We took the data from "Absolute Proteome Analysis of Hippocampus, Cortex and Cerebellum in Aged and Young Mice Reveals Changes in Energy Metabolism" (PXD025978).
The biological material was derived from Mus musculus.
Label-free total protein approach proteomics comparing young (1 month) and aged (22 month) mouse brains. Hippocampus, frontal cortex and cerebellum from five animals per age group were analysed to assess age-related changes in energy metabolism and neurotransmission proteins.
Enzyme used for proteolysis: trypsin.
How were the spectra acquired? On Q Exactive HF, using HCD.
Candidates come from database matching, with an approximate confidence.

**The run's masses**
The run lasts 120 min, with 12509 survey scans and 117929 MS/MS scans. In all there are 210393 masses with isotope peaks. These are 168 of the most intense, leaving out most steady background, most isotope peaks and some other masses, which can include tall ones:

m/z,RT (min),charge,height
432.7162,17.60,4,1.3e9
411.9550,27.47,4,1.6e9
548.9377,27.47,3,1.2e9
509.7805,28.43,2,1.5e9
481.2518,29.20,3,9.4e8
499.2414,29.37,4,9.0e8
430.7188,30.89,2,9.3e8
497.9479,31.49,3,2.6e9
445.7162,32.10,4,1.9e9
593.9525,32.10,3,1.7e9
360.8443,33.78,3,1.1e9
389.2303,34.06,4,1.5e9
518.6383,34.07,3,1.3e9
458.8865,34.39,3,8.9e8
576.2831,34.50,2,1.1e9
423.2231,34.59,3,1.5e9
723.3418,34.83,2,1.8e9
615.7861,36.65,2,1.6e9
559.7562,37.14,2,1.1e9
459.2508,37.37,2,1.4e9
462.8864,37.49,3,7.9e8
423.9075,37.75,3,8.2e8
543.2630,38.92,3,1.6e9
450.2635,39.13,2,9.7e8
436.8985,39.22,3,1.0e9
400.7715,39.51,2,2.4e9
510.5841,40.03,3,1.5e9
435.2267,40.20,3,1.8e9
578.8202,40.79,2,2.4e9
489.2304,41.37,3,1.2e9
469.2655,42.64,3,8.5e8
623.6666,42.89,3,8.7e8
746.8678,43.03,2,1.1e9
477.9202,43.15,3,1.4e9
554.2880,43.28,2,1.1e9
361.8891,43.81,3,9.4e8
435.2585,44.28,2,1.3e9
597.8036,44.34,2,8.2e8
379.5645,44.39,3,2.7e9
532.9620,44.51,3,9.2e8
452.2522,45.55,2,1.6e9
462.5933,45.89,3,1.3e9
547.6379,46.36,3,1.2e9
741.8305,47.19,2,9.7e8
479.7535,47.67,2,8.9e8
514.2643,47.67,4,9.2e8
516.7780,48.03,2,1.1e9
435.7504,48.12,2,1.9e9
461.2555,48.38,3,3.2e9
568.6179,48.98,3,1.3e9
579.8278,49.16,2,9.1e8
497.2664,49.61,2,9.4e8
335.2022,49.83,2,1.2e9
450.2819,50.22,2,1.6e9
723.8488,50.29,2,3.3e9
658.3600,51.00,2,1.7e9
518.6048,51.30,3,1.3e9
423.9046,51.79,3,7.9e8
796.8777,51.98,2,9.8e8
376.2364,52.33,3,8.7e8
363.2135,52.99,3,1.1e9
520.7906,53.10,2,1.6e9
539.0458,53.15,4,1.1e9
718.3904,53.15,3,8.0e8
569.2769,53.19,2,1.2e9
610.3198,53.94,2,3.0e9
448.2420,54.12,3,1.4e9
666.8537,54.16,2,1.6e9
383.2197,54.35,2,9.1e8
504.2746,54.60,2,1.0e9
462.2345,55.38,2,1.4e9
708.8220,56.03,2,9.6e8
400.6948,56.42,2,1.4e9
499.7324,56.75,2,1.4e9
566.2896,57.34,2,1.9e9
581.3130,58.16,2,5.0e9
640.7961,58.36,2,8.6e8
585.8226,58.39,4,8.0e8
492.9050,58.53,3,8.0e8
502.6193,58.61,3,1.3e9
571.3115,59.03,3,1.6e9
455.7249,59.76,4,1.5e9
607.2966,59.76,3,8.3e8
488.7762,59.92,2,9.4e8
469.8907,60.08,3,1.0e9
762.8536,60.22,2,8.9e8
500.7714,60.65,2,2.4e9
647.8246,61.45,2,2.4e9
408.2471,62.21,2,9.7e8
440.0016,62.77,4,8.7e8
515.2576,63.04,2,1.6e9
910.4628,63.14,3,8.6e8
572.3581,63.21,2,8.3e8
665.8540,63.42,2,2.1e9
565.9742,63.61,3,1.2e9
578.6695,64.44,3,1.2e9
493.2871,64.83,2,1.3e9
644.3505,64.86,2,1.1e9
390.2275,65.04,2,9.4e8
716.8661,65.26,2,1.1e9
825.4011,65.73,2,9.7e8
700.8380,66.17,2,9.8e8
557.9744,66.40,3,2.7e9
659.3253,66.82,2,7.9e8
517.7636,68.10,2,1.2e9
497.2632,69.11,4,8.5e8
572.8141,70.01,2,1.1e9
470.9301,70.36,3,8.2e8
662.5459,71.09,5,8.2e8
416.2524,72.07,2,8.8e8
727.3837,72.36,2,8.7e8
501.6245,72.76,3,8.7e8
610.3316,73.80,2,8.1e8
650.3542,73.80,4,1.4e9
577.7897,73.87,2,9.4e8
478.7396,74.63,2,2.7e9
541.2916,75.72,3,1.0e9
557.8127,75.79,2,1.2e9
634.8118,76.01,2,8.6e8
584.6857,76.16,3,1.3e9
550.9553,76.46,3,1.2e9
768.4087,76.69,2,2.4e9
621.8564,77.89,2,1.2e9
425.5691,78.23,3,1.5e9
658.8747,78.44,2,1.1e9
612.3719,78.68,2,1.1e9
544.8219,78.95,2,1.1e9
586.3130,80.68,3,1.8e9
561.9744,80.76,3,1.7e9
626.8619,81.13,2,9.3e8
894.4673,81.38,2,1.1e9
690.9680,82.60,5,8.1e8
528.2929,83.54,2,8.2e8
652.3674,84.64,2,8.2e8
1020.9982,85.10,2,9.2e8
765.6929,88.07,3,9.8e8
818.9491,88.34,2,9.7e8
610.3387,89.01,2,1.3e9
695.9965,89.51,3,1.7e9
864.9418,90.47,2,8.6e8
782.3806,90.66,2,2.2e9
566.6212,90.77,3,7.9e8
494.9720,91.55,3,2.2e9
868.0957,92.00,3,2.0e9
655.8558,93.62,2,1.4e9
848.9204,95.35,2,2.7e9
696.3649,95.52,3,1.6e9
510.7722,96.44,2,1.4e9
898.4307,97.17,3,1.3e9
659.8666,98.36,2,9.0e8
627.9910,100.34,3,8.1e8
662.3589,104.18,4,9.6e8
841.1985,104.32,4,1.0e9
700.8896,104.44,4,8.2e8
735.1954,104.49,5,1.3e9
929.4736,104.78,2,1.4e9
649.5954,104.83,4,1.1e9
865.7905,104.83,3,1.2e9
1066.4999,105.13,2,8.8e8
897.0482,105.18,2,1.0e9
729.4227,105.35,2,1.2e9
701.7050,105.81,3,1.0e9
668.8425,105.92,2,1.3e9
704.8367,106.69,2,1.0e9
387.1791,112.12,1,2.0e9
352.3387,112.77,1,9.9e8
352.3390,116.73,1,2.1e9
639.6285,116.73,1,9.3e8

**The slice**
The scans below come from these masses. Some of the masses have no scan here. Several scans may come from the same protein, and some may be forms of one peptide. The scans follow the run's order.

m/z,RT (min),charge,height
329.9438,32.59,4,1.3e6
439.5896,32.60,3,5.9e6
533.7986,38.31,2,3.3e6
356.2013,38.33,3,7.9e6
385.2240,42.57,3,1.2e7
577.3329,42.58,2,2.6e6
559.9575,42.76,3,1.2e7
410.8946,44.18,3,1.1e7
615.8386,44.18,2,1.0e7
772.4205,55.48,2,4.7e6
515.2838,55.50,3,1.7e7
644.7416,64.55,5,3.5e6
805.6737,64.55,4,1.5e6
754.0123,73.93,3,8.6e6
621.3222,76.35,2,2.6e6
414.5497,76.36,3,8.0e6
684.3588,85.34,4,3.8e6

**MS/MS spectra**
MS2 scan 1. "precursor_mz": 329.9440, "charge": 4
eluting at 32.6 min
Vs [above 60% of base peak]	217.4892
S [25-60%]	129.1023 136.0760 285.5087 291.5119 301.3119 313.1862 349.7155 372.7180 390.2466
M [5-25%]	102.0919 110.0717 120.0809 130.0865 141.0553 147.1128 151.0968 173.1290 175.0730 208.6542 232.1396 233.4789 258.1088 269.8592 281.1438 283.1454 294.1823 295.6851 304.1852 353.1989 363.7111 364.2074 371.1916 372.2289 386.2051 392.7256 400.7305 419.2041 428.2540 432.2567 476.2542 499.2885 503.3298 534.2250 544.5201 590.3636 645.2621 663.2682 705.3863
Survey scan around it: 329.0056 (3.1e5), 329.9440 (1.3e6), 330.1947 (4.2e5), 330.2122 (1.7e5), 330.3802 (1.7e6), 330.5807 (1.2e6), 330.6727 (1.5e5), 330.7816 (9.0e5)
Proposed sequence: KQELIDSISRK
Probability correct: 0.99
From: Protein Shroom2 (Shroom2, A2ALU4)
Fragment matches: y1 (147.1128); y3 (390.2466); y4 (503.3298); y5 (590.3636); y5(2+) (295.6851); y6 (705.3863); y6(2+) (353.1989); b3 (386.2051); b4 (499.2885); b6(2+) (364.2074); y1-H2O (129.1023); y1-NH3 (130.0865); b2-H2O(2+) (120.0809); QEL internal (371.1916)

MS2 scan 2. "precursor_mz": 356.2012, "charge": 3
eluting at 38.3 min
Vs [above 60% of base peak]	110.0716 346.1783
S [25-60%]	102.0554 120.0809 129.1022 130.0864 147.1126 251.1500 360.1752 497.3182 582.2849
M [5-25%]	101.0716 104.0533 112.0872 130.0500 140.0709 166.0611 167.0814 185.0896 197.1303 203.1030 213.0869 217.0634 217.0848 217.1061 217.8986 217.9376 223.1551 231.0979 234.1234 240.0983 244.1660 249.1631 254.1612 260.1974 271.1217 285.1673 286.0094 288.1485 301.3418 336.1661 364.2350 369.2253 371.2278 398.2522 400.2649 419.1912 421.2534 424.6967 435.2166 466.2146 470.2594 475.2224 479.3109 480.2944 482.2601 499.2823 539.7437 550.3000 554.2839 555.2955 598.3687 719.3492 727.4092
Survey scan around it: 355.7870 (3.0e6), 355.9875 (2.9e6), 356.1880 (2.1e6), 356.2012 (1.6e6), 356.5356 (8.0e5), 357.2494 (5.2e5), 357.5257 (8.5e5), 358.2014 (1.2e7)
Proposed sequence: IHLGEEQLK
Probability correct: 0.99
From: Protein Shroom2 (Shroom2, A2ALU4)
Fragment matches: y1 (147.1126); y2 (260.1974); b2 (251.1500); b3 (364.2350); b4 (421.2534); b5 (550.3000); y1-H2O (129.1022); y1-NH3 (130.0864); y3-NH3 (371.2278); y4-H2O (499.2823); a2 (223.1551); immonium Q (101.0716); immonium E (102.0554); immonium H (110.0716)

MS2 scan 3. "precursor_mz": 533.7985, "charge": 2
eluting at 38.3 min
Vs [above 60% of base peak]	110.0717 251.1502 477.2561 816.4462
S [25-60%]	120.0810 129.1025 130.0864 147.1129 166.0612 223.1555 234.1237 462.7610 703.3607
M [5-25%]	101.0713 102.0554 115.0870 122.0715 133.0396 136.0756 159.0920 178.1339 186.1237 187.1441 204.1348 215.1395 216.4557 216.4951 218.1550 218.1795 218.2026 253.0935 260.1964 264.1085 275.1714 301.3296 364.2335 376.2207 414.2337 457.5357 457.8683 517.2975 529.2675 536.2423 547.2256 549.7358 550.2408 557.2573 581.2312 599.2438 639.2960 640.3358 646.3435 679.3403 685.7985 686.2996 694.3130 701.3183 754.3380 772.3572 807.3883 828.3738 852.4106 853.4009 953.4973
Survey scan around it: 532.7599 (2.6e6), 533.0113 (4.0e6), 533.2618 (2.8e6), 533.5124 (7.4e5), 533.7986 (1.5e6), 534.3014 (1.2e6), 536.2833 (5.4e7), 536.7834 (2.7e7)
The same neutral mass as scan 2, at another charge and at about the same time. Shared peaks include scan 2's b2, b3, y1 and y2.
Proposed sequence: IHLGEEQLK
Probability correct: 0.99
From: Protein Shroom2 (Shroom2, A2ALU4)
Fragment matches: y1 (147.1129); y2 (260.1964); y4 (517.2975); y5 (646.3435); y6 (703.3607); y7 (816.4462); y8 (953.4973); y8(2+) (477.2561); b2 (251.1502); b3 (364.2335); b6 (679.3403); y1-H2O (129.1025); y1-NH3 (130.0864); a2 (223.1555); immonium Q (101.0713); immonium E (102.0554); immonium H (110.0717)

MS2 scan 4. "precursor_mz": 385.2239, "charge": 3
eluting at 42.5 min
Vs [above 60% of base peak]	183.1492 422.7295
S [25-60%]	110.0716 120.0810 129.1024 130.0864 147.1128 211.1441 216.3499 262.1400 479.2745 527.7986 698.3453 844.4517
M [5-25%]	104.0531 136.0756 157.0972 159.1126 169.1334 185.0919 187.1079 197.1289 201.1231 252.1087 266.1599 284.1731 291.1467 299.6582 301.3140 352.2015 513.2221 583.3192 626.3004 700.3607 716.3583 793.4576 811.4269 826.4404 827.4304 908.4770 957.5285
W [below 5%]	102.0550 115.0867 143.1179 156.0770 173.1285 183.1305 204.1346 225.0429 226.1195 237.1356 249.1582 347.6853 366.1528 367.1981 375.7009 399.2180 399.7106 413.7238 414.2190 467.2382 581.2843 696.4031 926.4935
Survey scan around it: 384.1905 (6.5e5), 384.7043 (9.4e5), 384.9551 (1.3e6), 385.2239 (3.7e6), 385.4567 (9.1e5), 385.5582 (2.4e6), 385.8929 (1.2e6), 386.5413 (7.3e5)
Proposed sequence: VPLPRVTEDK
Probability correct: 0.99
From: Protein Shroom2 (Shroom2, A2ALU4)
Fragment matches: y1 (147.1128); y2 (262.1400); y7 (844.4517); y7(2+) (422.7295); y8 (957.5285); y8(2+) (479.2745); y9(2+) (527.7986); y9(3+) (352.2015); b2 (197.1289); y1-H2O (129.1024); y1-NH3 (130.0864); y7-H2O (826.4404); y7-NH3 (827.4304); y7-H2O(2+) (413.7238); y7-NH3(2+) (414.2190); a2 (169.1334); PRVTE internal (583.3192); PRVTED internal (698.3453); immonium E (102.0550)

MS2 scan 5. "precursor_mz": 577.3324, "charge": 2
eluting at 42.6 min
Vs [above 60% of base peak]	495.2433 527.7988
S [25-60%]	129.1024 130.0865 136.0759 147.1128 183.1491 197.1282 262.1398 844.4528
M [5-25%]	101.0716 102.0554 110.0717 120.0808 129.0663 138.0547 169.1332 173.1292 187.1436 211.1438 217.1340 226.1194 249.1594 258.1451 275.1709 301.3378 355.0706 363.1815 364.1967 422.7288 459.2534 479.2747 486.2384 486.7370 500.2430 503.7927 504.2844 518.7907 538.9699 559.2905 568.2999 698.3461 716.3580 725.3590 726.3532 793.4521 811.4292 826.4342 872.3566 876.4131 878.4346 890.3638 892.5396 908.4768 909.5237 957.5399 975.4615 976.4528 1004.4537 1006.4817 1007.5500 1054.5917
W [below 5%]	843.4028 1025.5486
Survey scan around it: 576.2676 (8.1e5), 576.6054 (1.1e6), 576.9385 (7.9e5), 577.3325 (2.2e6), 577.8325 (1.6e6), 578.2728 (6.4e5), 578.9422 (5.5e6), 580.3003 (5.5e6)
The same neutral mass as scan 4, at another charge and at about the same time. Recurring here: that scan's b2, y1, y2, y7, y7(2+), y8, y8(2+) and y9(2+).
Proposed sequence: VPLPRVTEDK
Probability correct: 0.99
From: Protein Shroom2 (Shroom2, A2ALU4)
Fragment matches: y1 (147.1128); y2 (262.1398); y7 (844.4528); y7(2+) (422.7288); y8 (957.5399); y8(2+) (479.2747); y9 (1054.5917); y9(2+) (527.7988); b2 (197.1282); b8 (892.5396); b9 (1007.5500); b9(2+) (504.2844); y1-H2O (129.1024); y1-NH3 (130.0865); y7-H2O (826.4342); y9-H2O(2+) (518.7907); a2 (169.1332); PL-CO internal (183.1491); PL internal (211.1438); PRVTED internal (698.3461); immonium E (102.0554)

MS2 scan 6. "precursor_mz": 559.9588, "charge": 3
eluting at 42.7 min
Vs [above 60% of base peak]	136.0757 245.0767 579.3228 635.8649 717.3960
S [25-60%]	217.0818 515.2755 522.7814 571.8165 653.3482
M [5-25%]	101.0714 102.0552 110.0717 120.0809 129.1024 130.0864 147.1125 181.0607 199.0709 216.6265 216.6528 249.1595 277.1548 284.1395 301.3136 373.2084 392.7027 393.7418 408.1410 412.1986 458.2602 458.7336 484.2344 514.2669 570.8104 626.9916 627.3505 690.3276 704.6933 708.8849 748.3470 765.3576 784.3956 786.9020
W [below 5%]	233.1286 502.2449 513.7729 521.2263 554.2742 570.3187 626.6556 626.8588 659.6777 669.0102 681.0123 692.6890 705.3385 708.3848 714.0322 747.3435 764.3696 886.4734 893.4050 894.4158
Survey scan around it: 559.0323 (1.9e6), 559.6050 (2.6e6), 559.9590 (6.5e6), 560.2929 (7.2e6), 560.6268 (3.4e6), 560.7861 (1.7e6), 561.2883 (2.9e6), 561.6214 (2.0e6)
Proposed sequence: DEYLLEEAQQRRK
Probability correct: 0.99
From: Protein Shroom2 (Shroom2, A2ALU4)
Fragment matches: y1 (147.1125); y6(2+) (393.7418); y7(2+) (458.2602); y8(2+) (522.7814); y9(2+) (579.3228); y10(2+) (635.8649); y11(2+) (717.3960); b2 (245.0767); b3 (408.1410); b4 (521.2263); y1-H2O (129.1024); y1-NH3 (130.0864); y8-H2O(2+) (513.7729); y8-NH3(2+) (514.2669); y9-H2O(2+) (570.3187); y9-NH3(2+) (570.8104); y10-H2O(2+) (626.8588); y10-NH3(2+) (627.3505); y11-H2O(2+) (708.3848); y11-NH3(2+) (708.8849); a2 (217.0818); YL-CO internal (249.1595); YL internal (277.1548); immonium Q (101.0714); immonium E (102.0552); immonium Y (136.0757)

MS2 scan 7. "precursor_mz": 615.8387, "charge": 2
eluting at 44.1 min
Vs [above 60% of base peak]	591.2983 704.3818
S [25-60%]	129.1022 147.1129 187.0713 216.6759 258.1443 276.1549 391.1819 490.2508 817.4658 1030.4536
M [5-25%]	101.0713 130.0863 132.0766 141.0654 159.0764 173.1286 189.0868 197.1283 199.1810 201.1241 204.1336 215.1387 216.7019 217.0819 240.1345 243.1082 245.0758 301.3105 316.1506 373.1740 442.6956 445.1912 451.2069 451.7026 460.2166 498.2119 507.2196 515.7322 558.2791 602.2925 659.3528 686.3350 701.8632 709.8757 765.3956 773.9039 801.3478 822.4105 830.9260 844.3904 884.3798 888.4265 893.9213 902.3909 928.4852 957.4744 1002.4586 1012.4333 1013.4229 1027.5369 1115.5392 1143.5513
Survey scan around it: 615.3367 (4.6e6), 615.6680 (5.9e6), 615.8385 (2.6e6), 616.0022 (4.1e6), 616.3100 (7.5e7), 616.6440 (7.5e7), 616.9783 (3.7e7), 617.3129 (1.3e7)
Proposed sequence: KEELADRLEK
Probability correct: 0.50
Competing matches: SEELAREIVGK [0.10]
Another sequence also explains some of the peaks.
Fragment matches under the best match: y1 (147.1129); y2 (276.1549); b2 (258.1443); b6 (686.3350); y1-H2O (129.1022); y1-NH3 (130.0863); b2-H2O (240.1345)

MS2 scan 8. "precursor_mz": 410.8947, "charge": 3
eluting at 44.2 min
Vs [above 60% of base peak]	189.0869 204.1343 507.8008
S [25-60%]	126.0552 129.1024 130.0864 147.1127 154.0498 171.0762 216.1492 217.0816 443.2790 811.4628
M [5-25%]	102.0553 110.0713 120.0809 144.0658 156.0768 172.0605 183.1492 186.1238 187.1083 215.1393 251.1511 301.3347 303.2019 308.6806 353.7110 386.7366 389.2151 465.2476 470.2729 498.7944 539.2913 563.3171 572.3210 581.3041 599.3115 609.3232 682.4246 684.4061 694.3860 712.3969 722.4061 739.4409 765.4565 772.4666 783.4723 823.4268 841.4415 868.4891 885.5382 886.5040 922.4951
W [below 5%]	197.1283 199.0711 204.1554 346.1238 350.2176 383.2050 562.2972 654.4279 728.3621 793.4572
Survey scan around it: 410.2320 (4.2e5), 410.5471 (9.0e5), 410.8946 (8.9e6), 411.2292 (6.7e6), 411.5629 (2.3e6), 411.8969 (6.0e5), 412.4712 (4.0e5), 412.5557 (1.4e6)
Proposed sequence: SEELAREIVGK
Probability correct: 0.99
From: Protein Shroom2 (Shroom2, A2ALU4)
Fragment matches: y1 (147.1127); y2 (204.1343); y3 (303.2019); y7 (772.4666); y7(2+) (386.7366); y8(2+) (443.2790); y9(2+) (507.8008); y10(2+) (572.3210); b2 (217.0816); b3 (346.1238); y1-H2O (129.1024); y1-NH3 (130.0864); y2-H2O (186.1238); y2-NH3 (187.1083); y6-NH3 (684.4061); y9-H2O(2+) (498.7944); y10-H2O(2+) (563.3171); b2-H2O (199.0711); a2 (189.0869); ELAR internal (470.2729); immonium E (102.0553)

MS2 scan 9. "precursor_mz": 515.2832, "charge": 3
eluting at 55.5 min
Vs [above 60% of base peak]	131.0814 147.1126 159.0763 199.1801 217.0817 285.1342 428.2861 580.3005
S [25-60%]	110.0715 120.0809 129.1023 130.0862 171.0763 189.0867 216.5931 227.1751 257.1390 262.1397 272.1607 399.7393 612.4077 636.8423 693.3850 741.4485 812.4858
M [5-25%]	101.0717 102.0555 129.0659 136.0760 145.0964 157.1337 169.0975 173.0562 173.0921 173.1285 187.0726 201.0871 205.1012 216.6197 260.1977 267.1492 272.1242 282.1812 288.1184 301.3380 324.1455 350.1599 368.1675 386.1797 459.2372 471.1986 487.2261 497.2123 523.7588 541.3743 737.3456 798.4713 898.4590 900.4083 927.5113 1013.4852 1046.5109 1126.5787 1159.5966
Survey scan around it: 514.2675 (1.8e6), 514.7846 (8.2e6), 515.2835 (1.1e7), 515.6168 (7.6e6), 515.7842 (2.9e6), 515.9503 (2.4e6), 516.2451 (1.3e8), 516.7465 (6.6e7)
Proposed sequence: SALIIEQRELEDK
Probability correct: 0.99
From: Protein Shroom2 (Shroom2, A2ALU4)
Fragment matches: y1 (147.1126); y2 (262.1397); y7(2+) (459.2372); y8 (1046.5109); y8(2+) (523.7588); y9 (1159.5966); y9(2+) (580.3005); y10(2+) (636.8423); y11(2+) (693.3850); b2 (159.0763); b3 (272.1607); y1-H2O (129.1023); y1-NH3 (130.0862); a2 (131.0814); immonium Q (101.0717); immonium E (102.0555)
Probably co-isolated: TDAEALPALK (2+, m/z 514.78): b2 (217.0817); y2 (260.1977); b3 (288.1184); y4 (428.2861); y5 (541.3743); y6 (612.4077); y7 (741.4485); y8 (812.4858); y9 (927.5113)

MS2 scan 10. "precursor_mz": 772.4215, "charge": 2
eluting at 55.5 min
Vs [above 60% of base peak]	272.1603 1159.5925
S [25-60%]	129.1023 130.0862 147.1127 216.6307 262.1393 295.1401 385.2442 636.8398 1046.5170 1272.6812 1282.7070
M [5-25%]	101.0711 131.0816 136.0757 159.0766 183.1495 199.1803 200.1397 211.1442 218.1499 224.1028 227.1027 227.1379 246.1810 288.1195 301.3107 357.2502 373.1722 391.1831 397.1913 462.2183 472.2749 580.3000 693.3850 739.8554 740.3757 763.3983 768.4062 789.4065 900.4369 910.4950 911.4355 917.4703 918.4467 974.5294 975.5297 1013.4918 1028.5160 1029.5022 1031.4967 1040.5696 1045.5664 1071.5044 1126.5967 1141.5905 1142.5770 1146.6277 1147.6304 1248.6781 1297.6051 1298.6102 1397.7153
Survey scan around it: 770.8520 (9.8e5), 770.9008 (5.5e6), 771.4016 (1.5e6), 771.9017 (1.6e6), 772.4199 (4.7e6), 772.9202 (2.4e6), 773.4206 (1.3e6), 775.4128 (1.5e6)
Same neutral mass as scan 9, in a different charge state and at about the same time. Recurring here: scan 9's b3, y1, y2, y8, y9, y9(2+), y10(2+) and y11(2+).
Proposed sequence: SALIIEQRELEDK
Probability correct: 0.99
From: Protein Shroom2 (Shroom2, A2ALU4)
Fragment matches: y1 (147.1127); y2 (262.1393); y3 (391.1831); y6 (789.4065); y7 (917.4703); y8 (1046.5170); y9 (1159.5925); y9(2+) (580.3000); y10 (1272.6812); y10(2+) (636.8398); y11(2+) (693.3850); b2 (159.0766); b3 (272.1603); b4 (385.2442); b9 (1040.5696); b11 (1282.7070); b12 (1397.7153); y1-H2O (129.1023); y1-NH3 (130.0862); y3-H2O (373.1722); y7-NH3 (900.4369); y9-H2O (1141.5905); y9-NH3 (1142.5770); a2 (131.0816); a4 (357.2502); immonium Q (101.0711)

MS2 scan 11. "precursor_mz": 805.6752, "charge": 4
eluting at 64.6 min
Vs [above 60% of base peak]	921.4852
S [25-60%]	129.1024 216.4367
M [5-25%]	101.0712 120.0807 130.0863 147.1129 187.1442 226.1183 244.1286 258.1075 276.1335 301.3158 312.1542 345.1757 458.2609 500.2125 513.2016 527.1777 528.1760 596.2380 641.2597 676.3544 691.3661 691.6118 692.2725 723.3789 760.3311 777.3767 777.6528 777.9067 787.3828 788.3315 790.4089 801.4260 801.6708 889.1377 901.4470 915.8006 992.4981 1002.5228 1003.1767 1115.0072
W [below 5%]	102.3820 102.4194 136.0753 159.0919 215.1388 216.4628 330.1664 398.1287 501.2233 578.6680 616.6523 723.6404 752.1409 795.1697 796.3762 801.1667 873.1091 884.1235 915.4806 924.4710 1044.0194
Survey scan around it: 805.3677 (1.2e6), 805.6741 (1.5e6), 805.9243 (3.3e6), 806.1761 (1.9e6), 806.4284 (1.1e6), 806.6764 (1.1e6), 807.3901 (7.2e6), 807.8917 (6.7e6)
Proposed sequence: LTDKPPLLIHEDNSARIERVMDNNTTVK
Probability correct: 0.90
From: Protein Shroom2 (Shroom2, A2ALU4)
Fragment matches: y1 (147.1129); y16(2+) (924.4710); y16(3+) (616.6523); y23(3+) (889.1377); y24(3+) (921.4852); y26(3+) (1002.5228); y26(4+) (752.1409); b2 (215.1388); b3 (330.1664); b4 (458.2609); y1-H2O (129.1024); y1-NH3 (130.0863); b3-H2O (312.1542); a2 (187.1442); prec-H2O(4+) (801.1667); prec-NH3(4+) (801.4260); TDK internal (345.1757); prec-NH3(4+) isotope (801.6708)

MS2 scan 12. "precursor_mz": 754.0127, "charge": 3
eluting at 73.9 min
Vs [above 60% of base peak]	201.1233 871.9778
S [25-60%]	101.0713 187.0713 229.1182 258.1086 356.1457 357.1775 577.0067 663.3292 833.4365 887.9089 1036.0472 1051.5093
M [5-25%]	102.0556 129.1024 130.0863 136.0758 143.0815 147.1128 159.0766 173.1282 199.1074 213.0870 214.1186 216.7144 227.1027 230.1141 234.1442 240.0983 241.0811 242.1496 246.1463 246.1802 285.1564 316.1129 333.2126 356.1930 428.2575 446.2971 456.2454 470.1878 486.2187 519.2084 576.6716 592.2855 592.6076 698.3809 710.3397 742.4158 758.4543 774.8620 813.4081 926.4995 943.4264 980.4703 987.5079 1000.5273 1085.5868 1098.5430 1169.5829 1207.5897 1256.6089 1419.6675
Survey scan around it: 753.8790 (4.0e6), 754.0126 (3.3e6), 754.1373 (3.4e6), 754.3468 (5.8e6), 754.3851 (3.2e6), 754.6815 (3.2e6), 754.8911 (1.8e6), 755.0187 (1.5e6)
Proposed sequence: DLQEPEEYSAGDLDHDLSVK
Probability correct: 0.99
From: Protein Shroom2 (Shroom2, A2ALU4)
Fragment matches: y1 (147.1128); y2 (246.1802); y3 (333.2126); y4 (446.2971); y6 (698.3809); y7 (813.4081); y8 (926.4995); y10 (1098.5430); y11 (1169.5829); y12 (1256.6089); y13 (1419.6675); y13(2+) (710.3397); y14(2+) (774.8620); y16(2+) (887.9089); b2 (229.1182); b3 (357.1775); b4 (486.2187); y1-H2O (129.1024); y1-NH3 (130.0863); y17-H2O(2+) (943.4264); a2 (201.1233); EPE internal (356.1457); PEEY internal (519.2084); immonium Q (101.0713); immonium E (102.0556); immonium Y (136.0758)
Probably co-isolated: ADIGVAM[+15.9949]GIAGSDVSK (2+, m/z 753.88): b2 (187.0713); y2 (234.1442); b5 (456.2454); y7 (663.3292); y9 (833.4365); y10 (980.4703); y11 (1051.5093); y13 (1207.5897)

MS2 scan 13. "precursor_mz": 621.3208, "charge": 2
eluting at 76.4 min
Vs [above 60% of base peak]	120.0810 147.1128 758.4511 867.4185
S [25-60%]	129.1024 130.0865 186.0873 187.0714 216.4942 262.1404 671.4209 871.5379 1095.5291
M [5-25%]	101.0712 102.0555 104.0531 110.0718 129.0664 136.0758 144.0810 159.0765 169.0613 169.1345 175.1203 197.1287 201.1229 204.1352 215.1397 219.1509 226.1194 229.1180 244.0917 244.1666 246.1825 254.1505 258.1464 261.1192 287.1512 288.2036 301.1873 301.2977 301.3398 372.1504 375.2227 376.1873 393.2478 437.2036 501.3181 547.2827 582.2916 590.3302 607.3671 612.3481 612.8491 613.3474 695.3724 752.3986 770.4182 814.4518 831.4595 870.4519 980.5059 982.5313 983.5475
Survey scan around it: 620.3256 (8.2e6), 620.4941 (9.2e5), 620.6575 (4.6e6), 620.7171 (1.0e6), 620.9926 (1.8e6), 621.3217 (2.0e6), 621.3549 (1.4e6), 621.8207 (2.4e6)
Proposed sequence: FRMFIGDLDK
Probability correct: 0.99
From: Protein Shroom2 (Shroom2, A2ALU4)
Fragment matches: y1 (147.1128); y2 (262.1404); y3 (375.2227); y5 (547.2827); b4 (582.2916); b5 (695.3724); b6 (752.3986); b7 (867.4185); b8 (980.5059); b9 (1095.5291); y1-H2O (129.1024); y1-NH3 (130.0865); b2-NH3 (287.1512); immonium M (104.0531); immonium F (120.0810)
Probably co-isolated: DAGQISGLNVLR (2+, m/z 621.84): y1 (175.1203); b2 (187.0714); b3 (244.0917); y2 (288.2036); b4 (372.1504); y4 (501.3181); y6 (671.4209); y7 (758.4511); y8 (871.5379)

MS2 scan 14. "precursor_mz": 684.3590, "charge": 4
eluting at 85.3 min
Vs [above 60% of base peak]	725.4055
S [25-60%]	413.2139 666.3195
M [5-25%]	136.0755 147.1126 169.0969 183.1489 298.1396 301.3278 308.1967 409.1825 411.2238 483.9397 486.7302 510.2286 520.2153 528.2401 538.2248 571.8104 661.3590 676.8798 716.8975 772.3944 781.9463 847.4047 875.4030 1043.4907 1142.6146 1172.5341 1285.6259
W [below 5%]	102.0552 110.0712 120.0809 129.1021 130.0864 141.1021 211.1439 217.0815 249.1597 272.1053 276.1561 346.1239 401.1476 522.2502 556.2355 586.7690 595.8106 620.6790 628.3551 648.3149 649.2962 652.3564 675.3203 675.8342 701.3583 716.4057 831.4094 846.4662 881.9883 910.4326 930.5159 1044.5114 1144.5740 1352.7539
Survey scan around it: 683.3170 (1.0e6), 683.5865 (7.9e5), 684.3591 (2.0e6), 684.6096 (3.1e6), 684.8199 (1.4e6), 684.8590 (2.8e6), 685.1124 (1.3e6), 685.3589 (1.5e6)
Proposed sequence: ESRQSLACPAELPPLPSGLERDQIK
Probability correct: 0.99
From: Protein Shroom2 (Shroom2, A2ALU4)
Fragment matches: y1 (147.1126); y10 (1142.6146); y10(2+) (571.8104); y11(2+) (628.3551); y12 (1352.7539); y12(2+) (676.8798); y13(2+) (725.4055); y13(3+) (483.9397); y14(2+) (781.9463); y15(2+) (846.4662); y16(2+) (881.9883); y17(2+) (930.5159); y17(3+) (620.6790); b2 (217.0815); b6 (701.3583); b7 (772.3944); b8 (875.4030); b9(2+) (486.7302); b10 (1043.4907); b10(2+) (522.2502); b11 (1172.5341); b11(2+) (586.7690); b12 (1285.6259); y1-H2O (129.1021); y1-NH3 (130.0864); y13-H2O(2+) (716.4057); y13-NH3(2+) (716.8975); a1 (102.0552); a8 (847.4047); PA-CO internal (141.1021); PA internal (169.0969); LP-CO internal (183.1489); LP internal (211.1439); ACP internal (272.1053); PAE internal (298.1396); LPP internal (308.1967); CPAE internal (401.1476); PAEL internal (411.2238)

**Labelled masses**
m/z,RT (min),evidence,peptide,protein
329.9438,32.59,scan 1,KQELIDSISRK,Shroom2
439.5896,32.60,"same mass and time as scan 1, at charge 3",KQELIDSISRK,Shroom2
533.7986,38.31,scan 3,IHLGEEQLK,Shroom2
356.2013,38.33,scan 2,IHLGEEQLK,Shroom2
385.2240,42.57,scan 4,VPLPRVTEDK,Shroom2
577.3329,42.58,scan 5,VPLPRVTEDK,Shroom2
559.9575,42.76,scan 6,DEYLLEEAQQRRK,Shroom2
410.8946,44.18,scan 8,SEELAREIVGK,Shroom2
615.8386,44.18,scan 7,KEELADRLEK (only a guess),-
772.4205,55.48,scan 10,SALIIEQRELEDK,Shroom2
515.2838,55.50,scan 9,SALIIEQRELEDK,Shroom2
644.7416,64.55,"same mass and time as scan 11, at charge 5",LTDKPPLLIHEDNSARIERVMDNNTTVK,Shroom2
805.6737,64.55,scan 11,LTDKPPLLIHEDNSARIERVMDNNTTVK,Shroom2
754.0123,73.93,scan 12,DLQEPEEYSAGDLDHDLSVK,Shroom2
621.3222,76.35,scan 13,FRMFIGDLDK,Shroom2
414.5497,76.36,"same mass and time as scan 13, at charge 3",FRMFIGDLDK,Shroom2
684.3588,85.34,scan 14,ESRQSLACPAELPPLPSGLERDQIK,Shroom2

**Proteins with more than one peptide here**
- Scans 1, 2, 3, 4, 5, 6, 8, 9, 10, 11, 12, 13 and 14: 10 peptides of Protein Shroom2 (Shroom2, A2ALU4). These scans cover residues 1051-1078, 1094-1118, 1184-1194, 1222-1234, 1239-1248, 1282-1312, 1353-1362 and 1448-1469 of its 1481 residues.